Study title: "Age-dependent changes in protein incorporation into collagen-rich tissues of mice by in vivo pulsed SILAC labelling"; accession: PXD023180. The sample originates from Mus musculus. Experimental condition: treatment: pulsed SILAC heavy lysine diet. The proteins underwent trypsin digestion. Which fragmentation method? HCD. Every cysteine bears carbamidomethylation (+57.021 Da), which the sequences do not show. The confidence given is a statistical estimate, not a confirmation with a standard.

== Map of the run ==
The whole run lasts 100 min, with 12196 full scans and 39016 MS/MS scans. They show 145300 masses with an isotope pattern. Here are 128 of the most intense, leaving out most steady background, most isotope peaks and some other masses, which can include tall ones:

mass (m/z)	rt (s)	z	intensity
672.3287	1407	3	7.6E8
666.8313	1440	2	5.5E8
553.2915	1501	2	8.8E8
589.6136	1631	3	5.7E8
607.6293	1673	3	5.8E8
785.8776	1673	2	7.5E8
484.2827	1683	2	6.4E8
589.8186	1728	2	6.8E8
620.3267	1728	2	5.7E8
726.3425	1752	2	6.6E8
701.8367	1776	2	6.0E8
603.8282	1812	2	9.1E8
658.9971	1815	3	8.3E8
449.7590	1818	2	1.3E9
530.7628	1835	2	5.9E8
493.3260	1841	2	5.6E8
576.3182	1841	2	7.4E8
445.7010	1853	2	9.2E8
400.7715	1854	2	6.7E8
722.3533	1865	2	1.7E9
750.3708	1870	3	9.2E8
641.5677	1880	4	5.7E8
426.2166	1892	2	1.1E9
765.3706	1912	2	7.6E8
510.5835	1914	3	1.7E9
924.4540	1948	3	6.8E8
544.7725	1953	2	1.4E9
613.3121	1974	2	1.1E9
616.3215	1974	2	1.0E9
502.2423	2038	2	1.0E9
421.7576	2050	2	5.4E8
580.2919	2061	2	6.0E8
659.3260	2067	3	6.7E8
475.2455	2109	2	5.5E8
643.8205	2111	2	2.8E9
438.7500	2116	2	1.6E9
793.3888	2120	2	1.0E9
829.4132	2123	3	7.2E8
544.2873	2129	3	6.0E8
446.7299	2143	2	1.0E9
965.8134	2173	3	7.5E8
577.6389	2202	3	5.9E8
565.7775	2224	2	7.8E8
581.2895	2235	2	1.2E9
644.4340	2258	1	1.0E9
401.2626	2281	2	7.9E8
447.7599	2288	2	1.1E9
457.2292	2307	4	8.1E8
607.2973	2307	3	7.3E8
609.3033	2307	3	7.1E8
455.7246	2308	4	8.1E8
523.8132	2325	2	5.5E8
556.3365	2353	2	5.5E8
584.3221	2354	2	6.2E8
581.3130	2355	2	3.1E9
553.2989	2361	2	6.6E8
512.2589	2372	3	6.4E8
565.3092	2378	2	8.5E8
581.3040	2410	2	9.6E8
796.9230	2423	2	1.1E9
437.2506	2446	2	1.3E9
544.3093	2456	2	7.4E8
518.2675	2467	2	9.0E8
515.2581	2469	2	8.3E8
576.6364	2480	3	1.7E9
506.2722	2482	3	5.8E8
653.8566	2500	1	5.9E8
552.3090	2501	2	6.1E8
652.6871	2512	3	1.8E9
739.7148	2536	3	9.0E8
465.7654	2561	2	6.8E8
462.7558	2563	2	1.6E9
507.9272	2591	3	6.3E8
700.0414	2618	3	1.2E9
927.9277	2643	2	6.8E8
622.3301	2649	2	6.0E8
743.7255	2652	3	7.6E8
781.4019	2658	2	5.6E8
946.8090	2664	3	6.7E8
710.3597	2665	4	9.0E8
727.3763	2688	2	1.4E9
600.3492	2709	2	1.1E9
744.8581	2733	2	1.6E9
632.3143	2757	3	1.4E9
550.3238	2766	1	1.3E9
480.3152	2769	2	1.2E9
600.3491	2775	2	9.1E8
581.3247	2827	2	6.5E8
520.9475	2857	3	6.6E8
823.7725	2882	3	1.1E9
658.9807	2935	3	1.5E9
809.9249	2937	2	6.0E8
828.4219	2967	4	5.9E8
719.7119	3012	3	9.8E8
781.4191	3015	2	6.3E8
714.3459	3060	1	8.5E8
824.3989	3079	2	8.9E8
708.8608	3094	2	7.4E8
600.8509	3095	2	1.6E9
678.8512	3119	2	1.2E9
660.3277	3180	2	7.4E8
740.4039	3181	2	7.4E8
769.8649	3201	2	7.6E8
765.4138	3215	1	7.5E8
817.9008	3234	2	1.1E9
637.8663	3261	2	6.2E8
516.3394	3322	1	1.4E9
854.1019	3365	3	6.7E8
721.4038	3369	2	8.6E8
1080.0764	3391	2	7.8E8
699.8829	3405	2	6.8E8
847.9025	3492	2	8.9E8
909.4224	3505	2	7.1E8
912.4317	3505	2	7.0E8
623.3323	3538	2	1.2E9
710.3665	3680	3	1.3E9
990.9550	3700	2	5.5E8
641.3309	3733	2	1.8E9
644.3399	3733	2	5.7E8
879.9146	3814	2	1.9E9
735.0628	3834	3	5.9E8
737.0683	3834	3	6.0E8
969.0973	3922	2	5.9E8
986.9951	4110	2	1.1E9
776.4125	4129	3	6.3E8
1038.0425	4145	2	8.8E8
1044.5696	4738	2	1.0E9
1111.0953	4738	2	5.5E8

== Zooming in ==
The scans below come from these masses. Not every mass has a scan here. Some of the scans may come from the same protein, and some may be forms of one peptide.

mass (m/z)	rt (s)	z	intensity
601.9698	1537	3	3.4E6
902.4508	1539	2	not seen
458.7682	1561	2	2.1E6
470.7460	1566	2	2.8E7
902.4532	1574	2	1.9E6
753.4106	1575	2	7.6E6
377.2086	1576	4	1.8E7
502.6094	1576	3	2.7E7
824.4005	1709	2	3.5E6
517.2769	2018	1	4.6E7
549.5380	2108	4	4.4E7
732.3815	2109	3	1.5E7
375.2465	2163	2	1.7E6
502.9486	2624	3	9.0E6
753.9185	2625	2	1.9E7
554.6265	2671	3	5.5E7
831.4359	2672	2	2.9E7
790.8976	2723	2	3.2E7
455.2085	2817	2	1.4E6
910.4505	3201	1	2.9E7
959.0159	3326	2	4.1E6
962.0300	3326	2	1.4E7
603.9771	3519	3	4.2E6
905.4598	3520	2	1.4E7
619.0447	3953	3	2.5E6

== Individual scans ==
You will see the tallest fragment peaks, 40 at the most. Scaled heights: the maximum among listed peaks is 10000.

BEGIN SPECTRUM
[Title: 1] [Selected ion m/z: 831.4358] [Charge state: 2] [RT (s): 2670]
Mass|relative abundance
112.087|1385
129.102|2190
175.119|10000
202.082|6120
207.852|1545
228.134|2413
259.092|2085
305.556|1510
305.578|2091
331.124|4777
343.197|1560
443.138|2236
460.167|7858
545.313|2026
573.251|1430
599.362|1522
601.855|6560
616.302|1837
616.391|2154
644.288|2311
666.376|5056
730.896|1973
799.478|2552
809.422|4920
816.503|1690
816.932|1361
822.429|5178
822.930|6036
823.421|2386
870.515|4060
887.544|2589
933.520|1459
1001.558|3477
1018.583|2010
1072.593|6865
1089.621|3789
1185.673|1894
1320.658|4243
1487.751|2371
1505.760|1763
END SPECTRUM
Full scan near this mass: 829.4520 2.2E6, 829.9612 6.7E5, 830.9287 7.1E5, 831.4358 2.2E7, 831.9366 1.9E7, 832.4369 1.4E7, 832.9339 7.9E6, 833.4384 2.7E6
Annotation: y1 at 175.12; y5 at 616.39; y7 at 816.50; y8 at 887.54; y9 at 1018.58; y10 at 1089.62; y10++ at 545.31; y11++ at 601.86; y12++ at 666.38; y13++ at 730.90; b2 at 202.08; b3 at 331.12; b4 at 460.17; b5 at 573.25; b6 at 644.29; b14 at 1487.75; y5-NH3 at 599.36; y7-NH3 at 799.48; y8-NH3 at 870.52; y9-NH3 at 1001.56; y10-NH3 at 1072.59; y11-NH3 at 1185.67; b4-NH3 at 443.14; precursor-H2O++ at 822.43; precursor-NH3++ at 822.93; EE internal at 259.09; Imm-R-NH3 at 112.09
Best match: SNEEIAMATVTALRR
P(correct): 99%
Source protein: Fructose-bisphosphate aldolase A (Aldoa, P05064)

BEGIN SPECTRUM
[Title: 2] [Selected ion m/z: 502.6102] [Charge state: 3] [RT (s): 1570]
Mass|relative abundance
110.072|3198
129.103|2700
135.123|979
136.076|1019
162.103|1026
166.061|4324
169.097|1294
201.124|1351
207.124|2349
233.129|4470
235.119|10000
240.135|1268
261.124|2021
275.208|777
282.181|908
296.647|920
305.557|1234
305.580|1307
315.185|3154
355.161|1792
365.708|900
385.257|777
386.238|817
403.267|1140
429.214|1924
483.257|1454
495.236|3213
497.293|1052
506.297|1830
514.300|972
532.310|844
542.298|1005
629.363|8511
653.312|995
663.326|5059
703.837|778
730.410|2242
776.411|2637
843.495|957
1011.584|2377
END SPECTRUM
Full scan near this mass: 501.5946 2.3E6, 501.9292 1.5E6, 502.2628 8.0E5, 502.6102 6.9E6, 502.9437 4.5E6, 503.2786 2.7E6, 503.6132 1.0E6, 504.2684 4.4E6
Annotation: y2 at 275.21; y3 at 403.27; y4 at 532.31; y5 at 629.36; y5++ at 315.19; y6 at 730.41; y6++ at 365.71; y7 at 843.50; y9 at 1011.58; y9++ at 506.30; b2 at 235.12; b4 at 495.24; b5++ at 296.65; b6 at 663.33; b7 at 776.41; y1-H2O at 129.10; y3-H2O at 385.26; y3-NH3 at 386.24; y4-H2O at 514.30; y9-H2O++ at 497.29; a2 at 207.12; PA internal at 169.10; PY-CO internal at 233.13; PY internal at 261.12; PAL internal at 282.18; PEQ internal at 355.16; PYPA internal at 429.21; PEQK internal at 483.26; PYPAL internal at 542.30; Imm-H at 110.07; Imm-Y at 136.08
Best match: PHPYPALTPEQKK
P(correct): 99%
Source protein: Fructose-bisphosphate aldolase A (Aldoa, P05064)

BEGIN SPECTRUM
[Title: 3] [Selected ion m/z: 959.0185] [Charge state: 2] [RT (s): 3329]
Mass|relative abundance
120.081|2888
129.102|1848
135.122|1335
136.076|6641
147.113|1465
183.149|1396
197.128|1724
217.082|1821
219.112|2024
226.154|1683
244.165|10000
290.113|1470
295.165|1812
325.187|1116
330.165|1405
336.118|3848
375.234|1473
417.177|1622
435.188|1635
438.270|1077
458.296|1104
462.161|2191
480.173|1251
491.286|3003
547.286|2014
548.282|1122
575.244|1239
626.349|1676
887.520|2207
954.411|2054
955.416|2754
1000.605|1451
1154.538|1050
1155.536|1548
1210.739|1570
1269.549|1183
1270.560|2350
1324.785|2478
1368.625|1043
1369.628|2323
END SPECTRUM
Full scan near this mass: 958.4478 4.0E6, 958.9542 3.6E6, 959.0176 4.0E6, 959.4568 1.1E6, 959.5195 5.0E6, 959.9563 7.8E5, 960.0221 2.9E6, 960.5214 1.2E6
Annotation: y1 at 147.11; y2 at 244.17; y4 at 458.30; y8 at 887.52; y9 at 1000.61; y11 at 1210.74; y13 at 1324.79; b5 at 480.17; y1-H2O at 129.10; y2-H2O at 226.15; b3-H2O at 290.11; b5-H2O at 462.16; b6-H2O at 575.24; LGGP internal at 325.19; YGD internal at 336.12; Imm-Y at 136.08
Best match: GSYGDLGGPIITTQVTIPK
P(correct): 90%
Source protein: Heterogeneous nuclear ribonucleoprotein K (Hnrnpk, P61979)
Probably mixed in: FASEIVDTVYEDGDSIR (2+), giving b2 at 219.11; y3 at 375.23; b4 at 435.19; y5 at 547.29; y8 at 954.41; y10 at 1154.54; y12 at 1368.63

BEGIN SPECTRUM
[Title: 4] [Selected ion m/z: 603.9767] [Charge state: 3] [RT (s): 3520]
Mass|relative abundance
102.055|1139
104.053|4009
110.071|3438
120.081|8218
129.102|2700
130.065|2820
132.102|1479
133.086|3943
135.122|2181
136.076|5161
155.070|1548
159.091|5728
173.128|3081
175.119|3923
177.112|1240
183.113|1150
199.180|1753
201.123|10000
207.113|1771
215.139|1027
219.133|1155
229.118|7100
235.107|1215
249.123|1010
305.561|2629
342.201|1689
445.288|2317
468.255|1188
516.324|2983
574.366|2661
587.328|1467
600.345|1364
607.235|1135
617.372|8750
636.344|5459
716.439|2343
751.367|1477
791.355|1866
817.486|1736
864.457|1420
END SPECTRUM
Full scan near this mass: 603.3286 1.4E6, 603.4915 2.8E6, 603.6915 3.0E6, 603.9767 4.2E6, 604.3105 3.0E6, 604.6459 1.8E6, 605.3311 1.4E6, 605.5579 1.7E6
Annotation: y1 at 175.12; y3 at 445.29; y4 at 516.32; y5 at 617.37; y6 at 716.44; y7 at 817.49; b2 at 235.11; b5 at 607.24; b7 at 791.36; y5-NH3 at 600.35; a2 at 207.11; Imm-E at 102.06; Imm-M at 104.05; Imm-F at 120.08
Best match: FSNEEIAMATVTALR[+0.9840]R
P(correct): 90%
Source protein: Fructose-bisphosphate aldolase A (Aldoa, P05064)

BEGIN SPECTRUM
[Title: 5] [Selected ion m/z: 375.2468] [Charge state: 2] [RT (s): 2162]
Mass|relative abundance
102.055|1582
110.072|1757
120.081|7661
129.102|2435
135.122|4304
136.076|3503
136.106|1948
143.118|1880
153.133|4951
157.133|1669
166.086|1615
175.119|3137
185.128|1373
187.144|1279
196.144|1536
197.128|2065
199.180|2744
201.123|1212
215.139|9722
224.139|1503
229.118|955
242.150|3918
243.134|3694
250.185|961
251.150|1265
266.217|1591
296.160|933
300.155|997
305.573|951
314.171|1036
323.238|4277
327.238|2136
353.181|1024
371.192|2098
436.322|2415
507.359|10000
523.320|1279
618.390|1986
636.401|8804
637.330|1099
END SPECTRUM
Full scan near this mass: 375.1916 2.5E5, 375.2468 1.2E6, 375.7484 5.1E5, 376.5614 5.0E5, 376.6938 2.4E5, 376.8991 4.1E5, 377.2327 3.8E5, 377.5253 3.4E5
Annotation: y1 at 153.13; y2 at 266.22; y3 at 323.24; y4 at 436.32; y5 at 507.36; y6 at 636.40; b2 at 243.13; b3 at 314.17; y1-H2O at 135.12; y1-NH3 at 136.11; y6-H2O at 618.39; b3-H2O at 296.16; a2 at 215.14; AL-CO internal at 157.13; AL internal at 185.13; ALG internal at 242.15; EALG internal at 371.19; Imm-E at 102.06
Best match: LEALGIK[+6.0201]
P(correct): 99%
Source protein: Calpastatin (Cast, P51125)

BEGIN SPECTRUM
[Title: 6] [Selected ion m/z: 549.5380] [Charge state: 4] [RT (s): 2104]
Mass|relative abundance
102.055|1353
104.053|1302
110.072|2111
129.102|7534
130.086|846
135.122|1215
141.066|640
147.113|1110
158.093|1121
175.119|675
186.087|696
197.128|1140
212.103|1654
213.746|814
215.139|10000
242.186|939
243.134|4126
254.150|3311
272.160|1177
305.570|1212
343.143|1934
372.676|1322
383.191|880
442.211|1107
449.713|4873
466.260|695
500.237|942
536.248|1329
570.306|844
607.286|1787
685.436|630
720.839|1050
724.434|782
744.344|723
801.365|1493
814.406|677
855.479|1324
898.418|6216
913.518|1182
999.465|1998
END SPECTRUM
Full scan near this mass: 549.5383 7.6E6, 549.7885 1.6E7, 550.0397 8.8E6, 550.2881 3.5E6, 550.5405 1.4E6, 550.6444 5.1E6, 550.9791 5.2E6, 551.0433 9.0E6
Annotation: y1 at 147.11; y4 at 536.25; y5 at 607.29; y6 at 744.34; y6++ at 372.68; y7 at 801.37; y8 at 898.42; y8++ at 449.71; y9 at 999.47; y9++ at 500.24; y13++ at 720.84; b2 at 243.13; y1-H2O at 129.10; y1-NH3 at 130.09; b4-H2O at 383.19; a2 at 215.14; a3 at 272.16; PN internal at 212.10; LK internal at 242.19; PNM internal at 343.14; PNMV internal at 442.21; Imm-E at 102.06; Imm-M at 104.05; Imm-H at 110.07
Best match: LEGTLLKPNMVTPGHACTQK
P(correct): 90%
Source protein: Fructose-bisphosphate aldolase A (Aldoa, P05064)

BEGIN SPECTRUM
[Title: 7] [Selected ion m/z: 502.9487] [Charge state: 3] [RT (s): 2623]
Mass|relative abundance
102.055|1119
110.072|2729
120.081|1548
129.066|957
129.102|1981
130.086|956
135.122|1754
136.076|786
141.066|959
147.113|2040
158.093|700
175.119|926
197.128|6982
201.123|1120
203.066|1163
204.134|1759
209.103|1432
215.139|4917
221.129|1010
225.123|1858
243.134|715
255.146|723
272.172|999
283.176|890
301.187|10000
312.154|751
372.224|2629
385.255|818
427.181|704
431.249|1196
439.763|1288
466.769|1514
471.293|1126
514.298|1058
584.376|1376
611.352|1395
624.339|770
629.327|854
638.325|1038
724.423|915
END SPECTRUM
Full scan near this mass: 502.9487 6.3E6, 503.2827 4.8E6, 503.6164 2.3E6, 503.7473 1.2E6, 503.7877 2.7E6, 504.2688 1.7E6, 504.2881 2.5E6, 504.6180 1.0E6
Annotation: y1 at 147.11; y2 at 204.13; y3 at 301.19; y4 at 372.22; y5 at 471.29; y6 at 584.38; y8++ at 439.76; b2 at 243.13; y1-H2O at 129.10; y1-NH3 at 130.09; y3-H2O at 283.18; y8-NH3++ at 431.25; y9-NH3++ at 466.77; y12-NH3++ at 624.34; b2-H2O at 225.12; b3-H2O at 312.15; b4-H2O at 427.18; a1 at 102.06; a2 at 215.14; LS internal at 201.12; SD internal at 203.07; AH internal at 209.10; Imm-H at 110.07
Best match: ELSDIAHR[+0.9840]IVAPGK
P(correct): 90%
Source protein: Fructose-bisphosphate aldolase A (Aldoa, P05064)

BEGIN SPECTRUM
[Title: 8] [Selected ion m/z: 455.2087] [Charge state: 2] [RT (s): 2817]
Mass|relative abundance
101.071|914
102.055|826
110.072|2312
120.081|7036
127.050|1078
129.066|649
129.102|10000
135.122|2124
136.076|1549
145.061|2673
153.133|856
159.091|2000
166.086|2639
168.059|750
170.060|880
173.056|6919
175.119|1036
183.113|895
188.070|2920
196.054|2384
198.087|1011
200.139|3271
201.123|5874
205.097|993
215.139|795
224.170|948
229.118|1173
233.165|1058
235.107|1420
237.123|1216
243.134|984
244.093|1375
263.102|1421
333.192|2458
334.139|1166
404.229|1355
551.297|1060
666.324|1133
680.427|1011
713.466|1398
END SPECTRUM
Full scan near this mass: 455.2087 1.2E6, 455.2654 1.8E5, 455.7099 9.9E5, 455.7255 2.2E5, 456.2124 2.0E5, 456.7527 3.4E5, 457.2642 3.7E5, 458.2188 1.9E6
Annotation: y1 at 205.10; y2 at 333.19; y3 at 404.23; y4 at 551.30; y5 at 666.32; b2 at 173.06; b3 at 244.09; a2 at 145.06; ADF internal at 334.14; Imm-F at 120.08; Imm-W at 159.09
Best match: DGADFAKW
P(correct): 99%
Source protein: Fructose-bisphosphate aldolase A (Aldoa, P05064) (or a close relative)

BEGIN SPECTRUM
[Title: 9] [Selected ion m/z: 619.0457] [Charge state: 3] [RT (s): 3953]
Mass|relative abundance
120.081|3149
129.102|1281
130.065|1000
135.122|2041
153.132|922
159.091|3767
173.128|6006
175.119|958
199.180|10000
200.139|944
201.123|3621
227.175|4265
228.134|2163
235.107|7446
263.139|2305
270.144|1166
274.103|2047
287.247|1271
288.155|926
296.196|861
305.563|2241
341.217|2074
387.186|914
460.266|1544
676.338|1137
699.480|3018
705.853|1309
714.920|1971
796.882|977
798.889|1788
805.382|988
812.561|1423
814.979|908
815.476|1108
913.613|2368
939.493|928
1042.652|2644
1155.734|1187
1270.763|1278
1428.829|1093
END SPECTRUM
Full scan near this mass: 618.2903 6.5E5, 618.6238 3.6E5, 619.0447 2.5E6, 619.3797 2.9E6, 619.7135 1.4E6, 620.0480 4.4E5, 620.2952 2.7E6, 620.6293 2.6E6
Annotation: y1 at 153.13; y2 at 287.25; y6 at 699.48; y7 at 812.56; y8 at 913.61; y9 at 1042.65; y10 at 1155.73; y11 at 1270.76; y13 at 1428.83; y13++ at 714.92; y15++ at 814.98; b2 at 227.18; y1-H2O at 135.12; b3-H2O at 296.20; a2 at 199.18; SIS-H2O internal at 270.14; SAD internal at 274.10; SIS internal at 288.16; ISAD internal at 387.19; y15++ M+1 at 815.48
Best match: ILSISADIETIGEILK[+6.0201]K[+6.0201]
P(correct): 99%
Source protein: Heterogeneous nuclear ribonucleoprotein K (Hnrnpk, P61979)

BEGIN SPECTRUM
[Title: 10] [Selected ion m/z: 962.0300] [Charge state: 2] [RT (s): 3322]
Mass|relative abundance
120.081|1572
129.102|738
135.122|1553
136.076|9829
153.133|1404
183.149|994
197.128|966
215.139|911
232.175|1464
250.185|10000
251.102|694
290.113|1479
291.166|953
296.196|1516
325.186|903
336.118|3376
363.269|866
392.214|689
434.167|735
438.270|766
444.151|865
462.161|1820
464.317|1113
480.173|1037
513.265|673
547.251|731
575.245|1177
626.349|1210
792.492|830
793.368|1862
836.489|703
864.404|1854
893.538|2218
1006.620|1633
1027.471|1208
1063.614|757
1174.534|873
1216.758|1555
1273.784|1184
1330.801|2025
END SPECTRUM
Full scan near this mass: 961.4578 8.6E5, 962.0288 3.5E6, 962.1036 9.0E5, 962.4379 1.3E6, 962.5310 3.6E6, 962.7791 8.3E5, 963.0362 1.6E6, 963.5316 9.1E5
Against scan 3, this peptide measures about 6.02 Da heavier. Recurring here: that scan's b5. Moved by the same mass: that scan's y1 to 153.13, y2 to 250.19, y4 to 464.32, y8 to 893.54, y9 to 1006.62.
Annotation: y1 at 153.13; y2 at 250.19; y3 at 363.27; y4 at 464.32; y7 at 792.49; y8 at 893.54; y9 at 1006.62; y11 at 1216.76; y12 at 1273.78; y13 at 1330.80; b5 at 480.17; y1-H2O at 135.12; y2-H2O at 232.18; b3-H2O at 290.11; b5-H2O at 462.16; b6-H2O at 575.25; IT-H2O internal at 197.13; IT internal at 215.14; SY internal at 251.10; LGGP internal at 325.19; YGD internal at 336.12; Imm-Y at 136.08
Best match: GSYGDLGGPIITTQVTIPK[+6.0201]
P(correct): 99%
Source protein: Heterogeneous nuclear ribonucleoprotein K (Hnrnpk, P61979)

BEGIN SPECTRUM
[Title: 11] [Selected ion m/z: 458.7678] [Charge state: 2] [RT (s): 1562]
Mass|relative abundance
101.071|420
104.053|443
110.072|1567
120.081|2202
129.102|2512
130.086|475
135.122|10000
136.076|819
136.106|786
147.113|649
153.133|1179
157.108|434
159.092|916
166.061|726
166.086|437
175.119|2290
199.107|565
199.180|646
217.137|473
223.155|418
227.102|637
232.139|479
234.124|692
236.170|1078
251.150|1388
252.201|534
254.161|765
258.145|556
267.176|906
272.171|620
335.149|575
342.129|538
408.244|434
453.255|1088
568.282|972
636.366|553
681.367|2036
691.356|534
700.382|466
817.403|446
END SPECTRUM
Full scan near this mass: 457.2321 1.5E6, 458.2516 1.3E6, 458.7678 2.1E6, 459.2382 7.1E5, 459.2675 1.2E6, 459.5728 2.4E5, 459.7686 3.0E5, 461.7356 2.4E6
Annotation: y1 at 153.13; y2 at 267.18; y3 at 453.26; y4 at 568.28; y5 at 681.37; y6++ at 408.24; b2 at 236.17; y1-H2O at 135.12; y1-NH3 at 136.11; Imm-W at 159.09
Best match: TK[+6.0201]IDWNK[+6.0201]
P(correct): 99%
Source protein: F-actin-capping protein subunit alpha-2 (Capza2, P47754) (or a close relative)

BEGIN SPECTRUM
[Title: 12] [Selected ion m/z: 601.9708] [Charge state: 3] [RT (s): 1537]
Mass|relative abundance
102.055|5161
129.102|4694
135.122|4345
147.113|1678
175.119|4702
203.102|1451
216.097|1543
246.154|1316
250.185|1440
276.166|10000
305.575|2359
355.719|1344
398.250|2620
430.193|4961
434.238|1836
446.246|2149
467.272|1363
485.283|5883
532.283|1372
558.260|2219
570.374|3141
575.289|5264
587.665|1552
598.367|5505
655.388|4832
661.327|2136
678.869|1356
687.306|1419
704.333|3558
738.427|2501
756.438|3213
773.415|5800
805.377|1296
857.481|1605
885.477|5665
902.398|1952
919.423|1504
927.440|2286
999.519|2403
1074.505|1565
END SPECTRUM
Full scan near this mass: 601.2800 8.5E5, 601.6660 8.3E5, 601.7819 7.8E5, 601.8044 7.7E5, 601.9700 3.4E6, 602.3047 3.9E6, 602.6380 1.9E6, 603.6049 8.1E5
Annotation: y1 at 175.12; y3 at 446.25; y4 at 575.29; y5 at 704.33; y6 at 805.38; y7 at 919.42; b3 at 398.25; b4 at 485.28; b5 at 598.37; b6 at 655.39; b7 at 756.44; b8 at 885.48; b9 at 999.52; y4-NH3 at 558.26; y5-NH3 at 687.31; y7-NH3 at 902.40; b4-H2O at 467.27; b7-H2O at 738.43; b8-H2O++ at 434.24; a5 at 570.37; a8 at 857.48; QS internal at 216.10; Imm-E at 102.06
Best match: RLQSIGTENTEENR[+0.9840]R
P(correct): 85%
Source protein: Fructose-bisphosphate aldolase A (Aldoa, P05064)

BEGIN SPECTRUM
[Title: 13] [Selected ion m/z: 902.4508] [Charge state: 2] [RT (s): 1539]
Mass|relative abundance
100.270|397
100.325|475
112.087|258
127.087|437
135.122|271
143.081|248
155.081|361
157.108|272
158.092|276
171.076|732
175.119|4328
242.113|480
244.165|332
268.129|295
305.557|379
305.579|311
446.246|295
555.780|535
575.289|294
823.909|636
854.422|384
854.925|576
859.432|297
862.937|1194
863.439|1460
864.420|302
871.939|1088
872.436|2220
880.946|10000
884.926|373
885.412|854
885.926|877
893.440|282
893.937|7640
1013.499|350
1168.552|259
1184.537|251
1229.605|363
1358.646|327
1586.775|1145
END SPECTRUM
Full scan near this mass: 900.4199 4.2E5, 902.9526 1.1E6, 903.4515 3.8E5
Annotation: y1 at 175.12; y3 at 446.25; y4 at 575.29; b11 at 1229.61; b12 at 1358.65; y1-H2O at 157.11; y1-NH3 at 158.09; precursor-H2O++ at 893.44; precursor-NH3++ at 893.94; Imm-R-NH3 at 112.09
Best match: RLQSIGTENTEENR[+0.9840]R
P(correct): 35%
Source protein: Fructose-bisphosphate aldolase A (Aldoa, P05064), if the peptide is right

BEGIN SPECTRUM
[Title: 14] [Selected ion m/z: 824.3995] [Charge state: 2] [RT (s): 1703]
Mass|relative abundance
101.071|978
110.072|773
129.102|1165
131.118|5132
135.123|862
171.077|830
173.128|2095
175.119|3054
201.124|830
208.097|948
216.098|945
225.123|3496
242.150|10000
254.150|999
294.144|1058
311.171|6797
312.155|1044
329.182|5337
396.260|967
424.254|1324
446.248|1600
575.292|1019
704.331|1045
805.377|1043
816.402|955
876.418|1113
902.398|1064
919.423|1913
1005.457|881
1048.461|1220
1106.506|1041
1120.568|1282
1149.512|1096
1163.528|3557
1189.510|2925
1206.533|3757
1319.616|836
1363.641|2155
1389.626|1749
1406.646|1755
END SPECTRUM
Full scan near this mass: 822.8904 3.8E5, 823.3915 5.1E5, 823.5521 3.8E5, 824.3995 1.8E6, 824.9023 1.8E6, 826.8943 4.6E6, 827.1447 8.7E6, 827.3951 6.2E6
Against scan 12, this peptide measures about 156.11 Da lighter. Recurring here: scan 12's y1, y3, y4, y5, y6 and y7. Moved by the same mass: that scan's b3 to 242.15 (b2 here), b4 to 329.18 (b3 here).
Annotation: y1 at 175.12; y3 at 446.25; y4 at 575.29; y5 at 704.33; y6 at 805.38; y7 at 919.42; y8 at 1048.46; y9 at 1149.51; y10 at 1206.53; y11 at 1319.62; y12 at 1406.65; b2 at 242.15; b3 at 329.18; y7-NH3 at 902.40; y10-NH3 at 1189.51; y12-NH3 at 1389.63; b2-NH3 at 225.12; b3-H2O at 311.17; b3-NH3 at 312.16; b4-H2O at 424.25; SI-CO internal at 173.13; SI internal at 201.12; QS internal at 216.10; Imm-Q at 101.07
Best match: LQSIGTENTEENR[+0.9840]R
P(correct): 90%
Source protein: Fructose-bisphosphate aldolase A (Aldoa, P05064)

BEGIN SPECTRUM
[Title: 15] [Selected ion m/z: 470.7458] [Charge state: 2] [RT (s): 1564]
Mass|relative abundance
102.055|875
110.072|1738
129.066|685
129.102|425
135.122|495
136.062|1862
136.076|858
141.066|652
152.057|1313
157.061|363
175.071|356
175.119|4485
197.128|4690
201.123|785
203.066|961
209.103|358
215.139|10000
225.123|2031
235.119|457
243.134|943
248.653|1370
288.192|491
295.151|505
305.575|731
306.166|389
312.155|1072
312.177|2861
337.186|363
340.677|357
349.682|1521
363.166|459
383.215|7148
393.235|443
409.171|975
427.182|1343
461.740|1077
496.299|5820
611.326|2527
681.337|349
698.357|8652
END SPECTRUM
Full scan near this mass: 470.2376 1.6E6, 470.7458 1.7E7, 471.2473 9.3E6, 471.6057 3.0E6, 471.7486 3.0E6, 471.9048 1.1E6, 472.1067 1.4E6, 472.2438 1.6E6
Annotation: y1 at 175.12; y2 at 312.18; y3 at 383.22; y4 at 496.30; y4++ at 248.65; y5 at 611.33; y5++ at 306.17; y6 at 698.36; y6++ at 349.68; b2 at 243.13; y2-NH3 at 295.15; y6-NH3 at 681.34; y6-H2O++ at 340.68; b2-H2O at 225.12; b3-H2O at 312.16; b4-H2O at 427.18; a1 at 102.06; a2 at 215.14; precursor-H2O++ at 461.74; SD-CO internal at 175.07; LS internal at 201.12; SD internal at 203.07; AH internal at 209.10; Imm-H at 110.07
Best match: ELSDIAHR
P(correct): 99%
Source protein: Fructose-bisphosphate aldolase A (Aldoa, P05064)

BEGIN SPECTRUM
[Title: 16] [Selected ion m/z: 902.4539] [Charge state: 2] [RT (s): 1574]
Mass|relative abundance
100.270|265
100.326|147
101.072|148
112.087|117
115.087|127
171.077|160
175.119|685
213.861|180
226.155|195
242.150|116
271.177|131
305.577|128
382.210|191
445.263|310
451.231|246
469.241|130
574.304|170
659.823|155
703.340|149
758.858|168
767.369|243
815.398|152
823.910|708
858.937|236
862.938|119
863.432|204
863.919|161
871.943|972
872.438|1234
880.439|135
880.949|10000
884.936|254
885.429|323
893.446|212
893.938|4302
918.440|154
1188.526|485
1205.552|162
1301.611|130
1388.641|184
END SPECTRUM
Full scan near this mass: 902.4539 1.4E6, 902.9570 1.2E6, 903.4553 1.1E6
Annotation: y1 at 175.12; y3 at 445.26; y4 at 574.30; y7 at 918.44; y10 at 1205.55; y11++ at 659.82; y13++ at 767.37; y14++ at 823.91; b2 at 271.18; b14++ at 815.40; y10-NH3 at 1188.53; y11-NH3 at 1301.61; y12-NH3 at 1388.64; y13-NH3++ at 758.86; b3-NH3 at 382.21; b4-NH3 at 469.24; precursor-H2O++ at 893.45; precursor-NH3++ at 893.94; Imm-Q at 101.07; Imm-R-NH3 at 112.09
Best match: R[+0.9840]LQSIGTENTEENRR
P(correct): 90%
Source protein: Fructose-bisphosphate aldolase A (Aldoa, P05064)

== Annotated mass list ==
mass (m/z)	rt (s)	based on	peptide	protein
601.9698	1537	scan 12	RLQSIGTENTEENR[+0.9840]R	Aldoa
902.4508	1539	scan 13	RLQSIGTENTEENR[+0.9840]R (only a guess)	Aldoa, if the peptide is right
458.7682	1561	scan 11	TK[+6.0201]IDWNK[+6.0201]	Capza2 (or a close relative)
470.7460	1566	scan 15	ELSDIAHR	Aldoa
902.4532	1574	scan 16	R[+0.9840]LQSIGTENTEENRR	Aldoa
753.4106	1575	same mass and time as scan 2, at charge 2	PHPYPALTPEQKK	Aldoa
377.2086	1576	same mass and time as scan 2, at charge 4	PHPYPALTPEQKK	Aldoa
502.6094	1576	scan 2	PHPYPALTPEQKK	Aldoa
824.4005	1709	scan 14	LQSIGTENTEENR[+0.9840]R	Aldoa
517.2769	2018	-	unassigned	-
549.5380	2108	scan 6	LEGTLLKPNMVTPGHACTQK	Aldoa
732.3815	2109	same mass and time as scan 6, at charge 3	LEGTLLKPNMVTPGHACTQK	Aldoa
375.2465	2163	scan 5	LEALGIK[+6.0201]	Cast
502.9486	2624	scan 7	ELSDIAHR[+0.9840]IVAPGK	Aldoa
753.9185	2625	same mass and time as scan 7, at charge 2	ELSDIAHR[+0.9840]IVAPGK	Aldoa
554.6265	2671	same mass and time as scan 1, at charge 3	SNEEIAMATVTALRR	Aldoa
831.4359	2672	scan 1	SNEEIAMATVTALRR	Aldoa
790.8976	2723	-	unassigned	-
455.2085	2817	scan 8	DGADFAKW	Aldoa (or a close relative)
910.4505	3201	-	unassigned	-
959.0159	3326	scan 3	GSYGDLGGPIITTQVTIPK	Hnrnpk
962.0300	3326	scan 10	GSYGDLGGPIITTQVTIPK[+6.0201]	Hnrnpk
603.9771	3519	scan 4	FSNEEIAMATVTALR[+0.9840]R	Aldoa
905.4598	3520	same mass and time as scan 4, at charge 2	FSNEEIAMATVTALR[+0.9840]R	Aldoa
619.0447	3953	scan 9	ILSISADIETIGEILK[+6.0201]K[+6.0201]	Hnrnpk

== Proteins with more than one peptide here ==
- Scans 1, 2, 4, 6, 7, 8, 12, 14, 15 and 16: 9 peptides of Fructose-bisphosphate aldolase A (Aldoa, P05064). These scans cover residues 2-28, 43-57, 141-148 and 224-259 of its 364 residues. 1 of the peptides could also come from a close relative. Scan 13 may belong here too.
- Scans 3, 9 and 10: 2 peptides of Heterogeneous nuclear ribonucleoprotein K (Hnrnpk, P61979). These scans cover residues 87-103 and 378-396 of its 463 residues.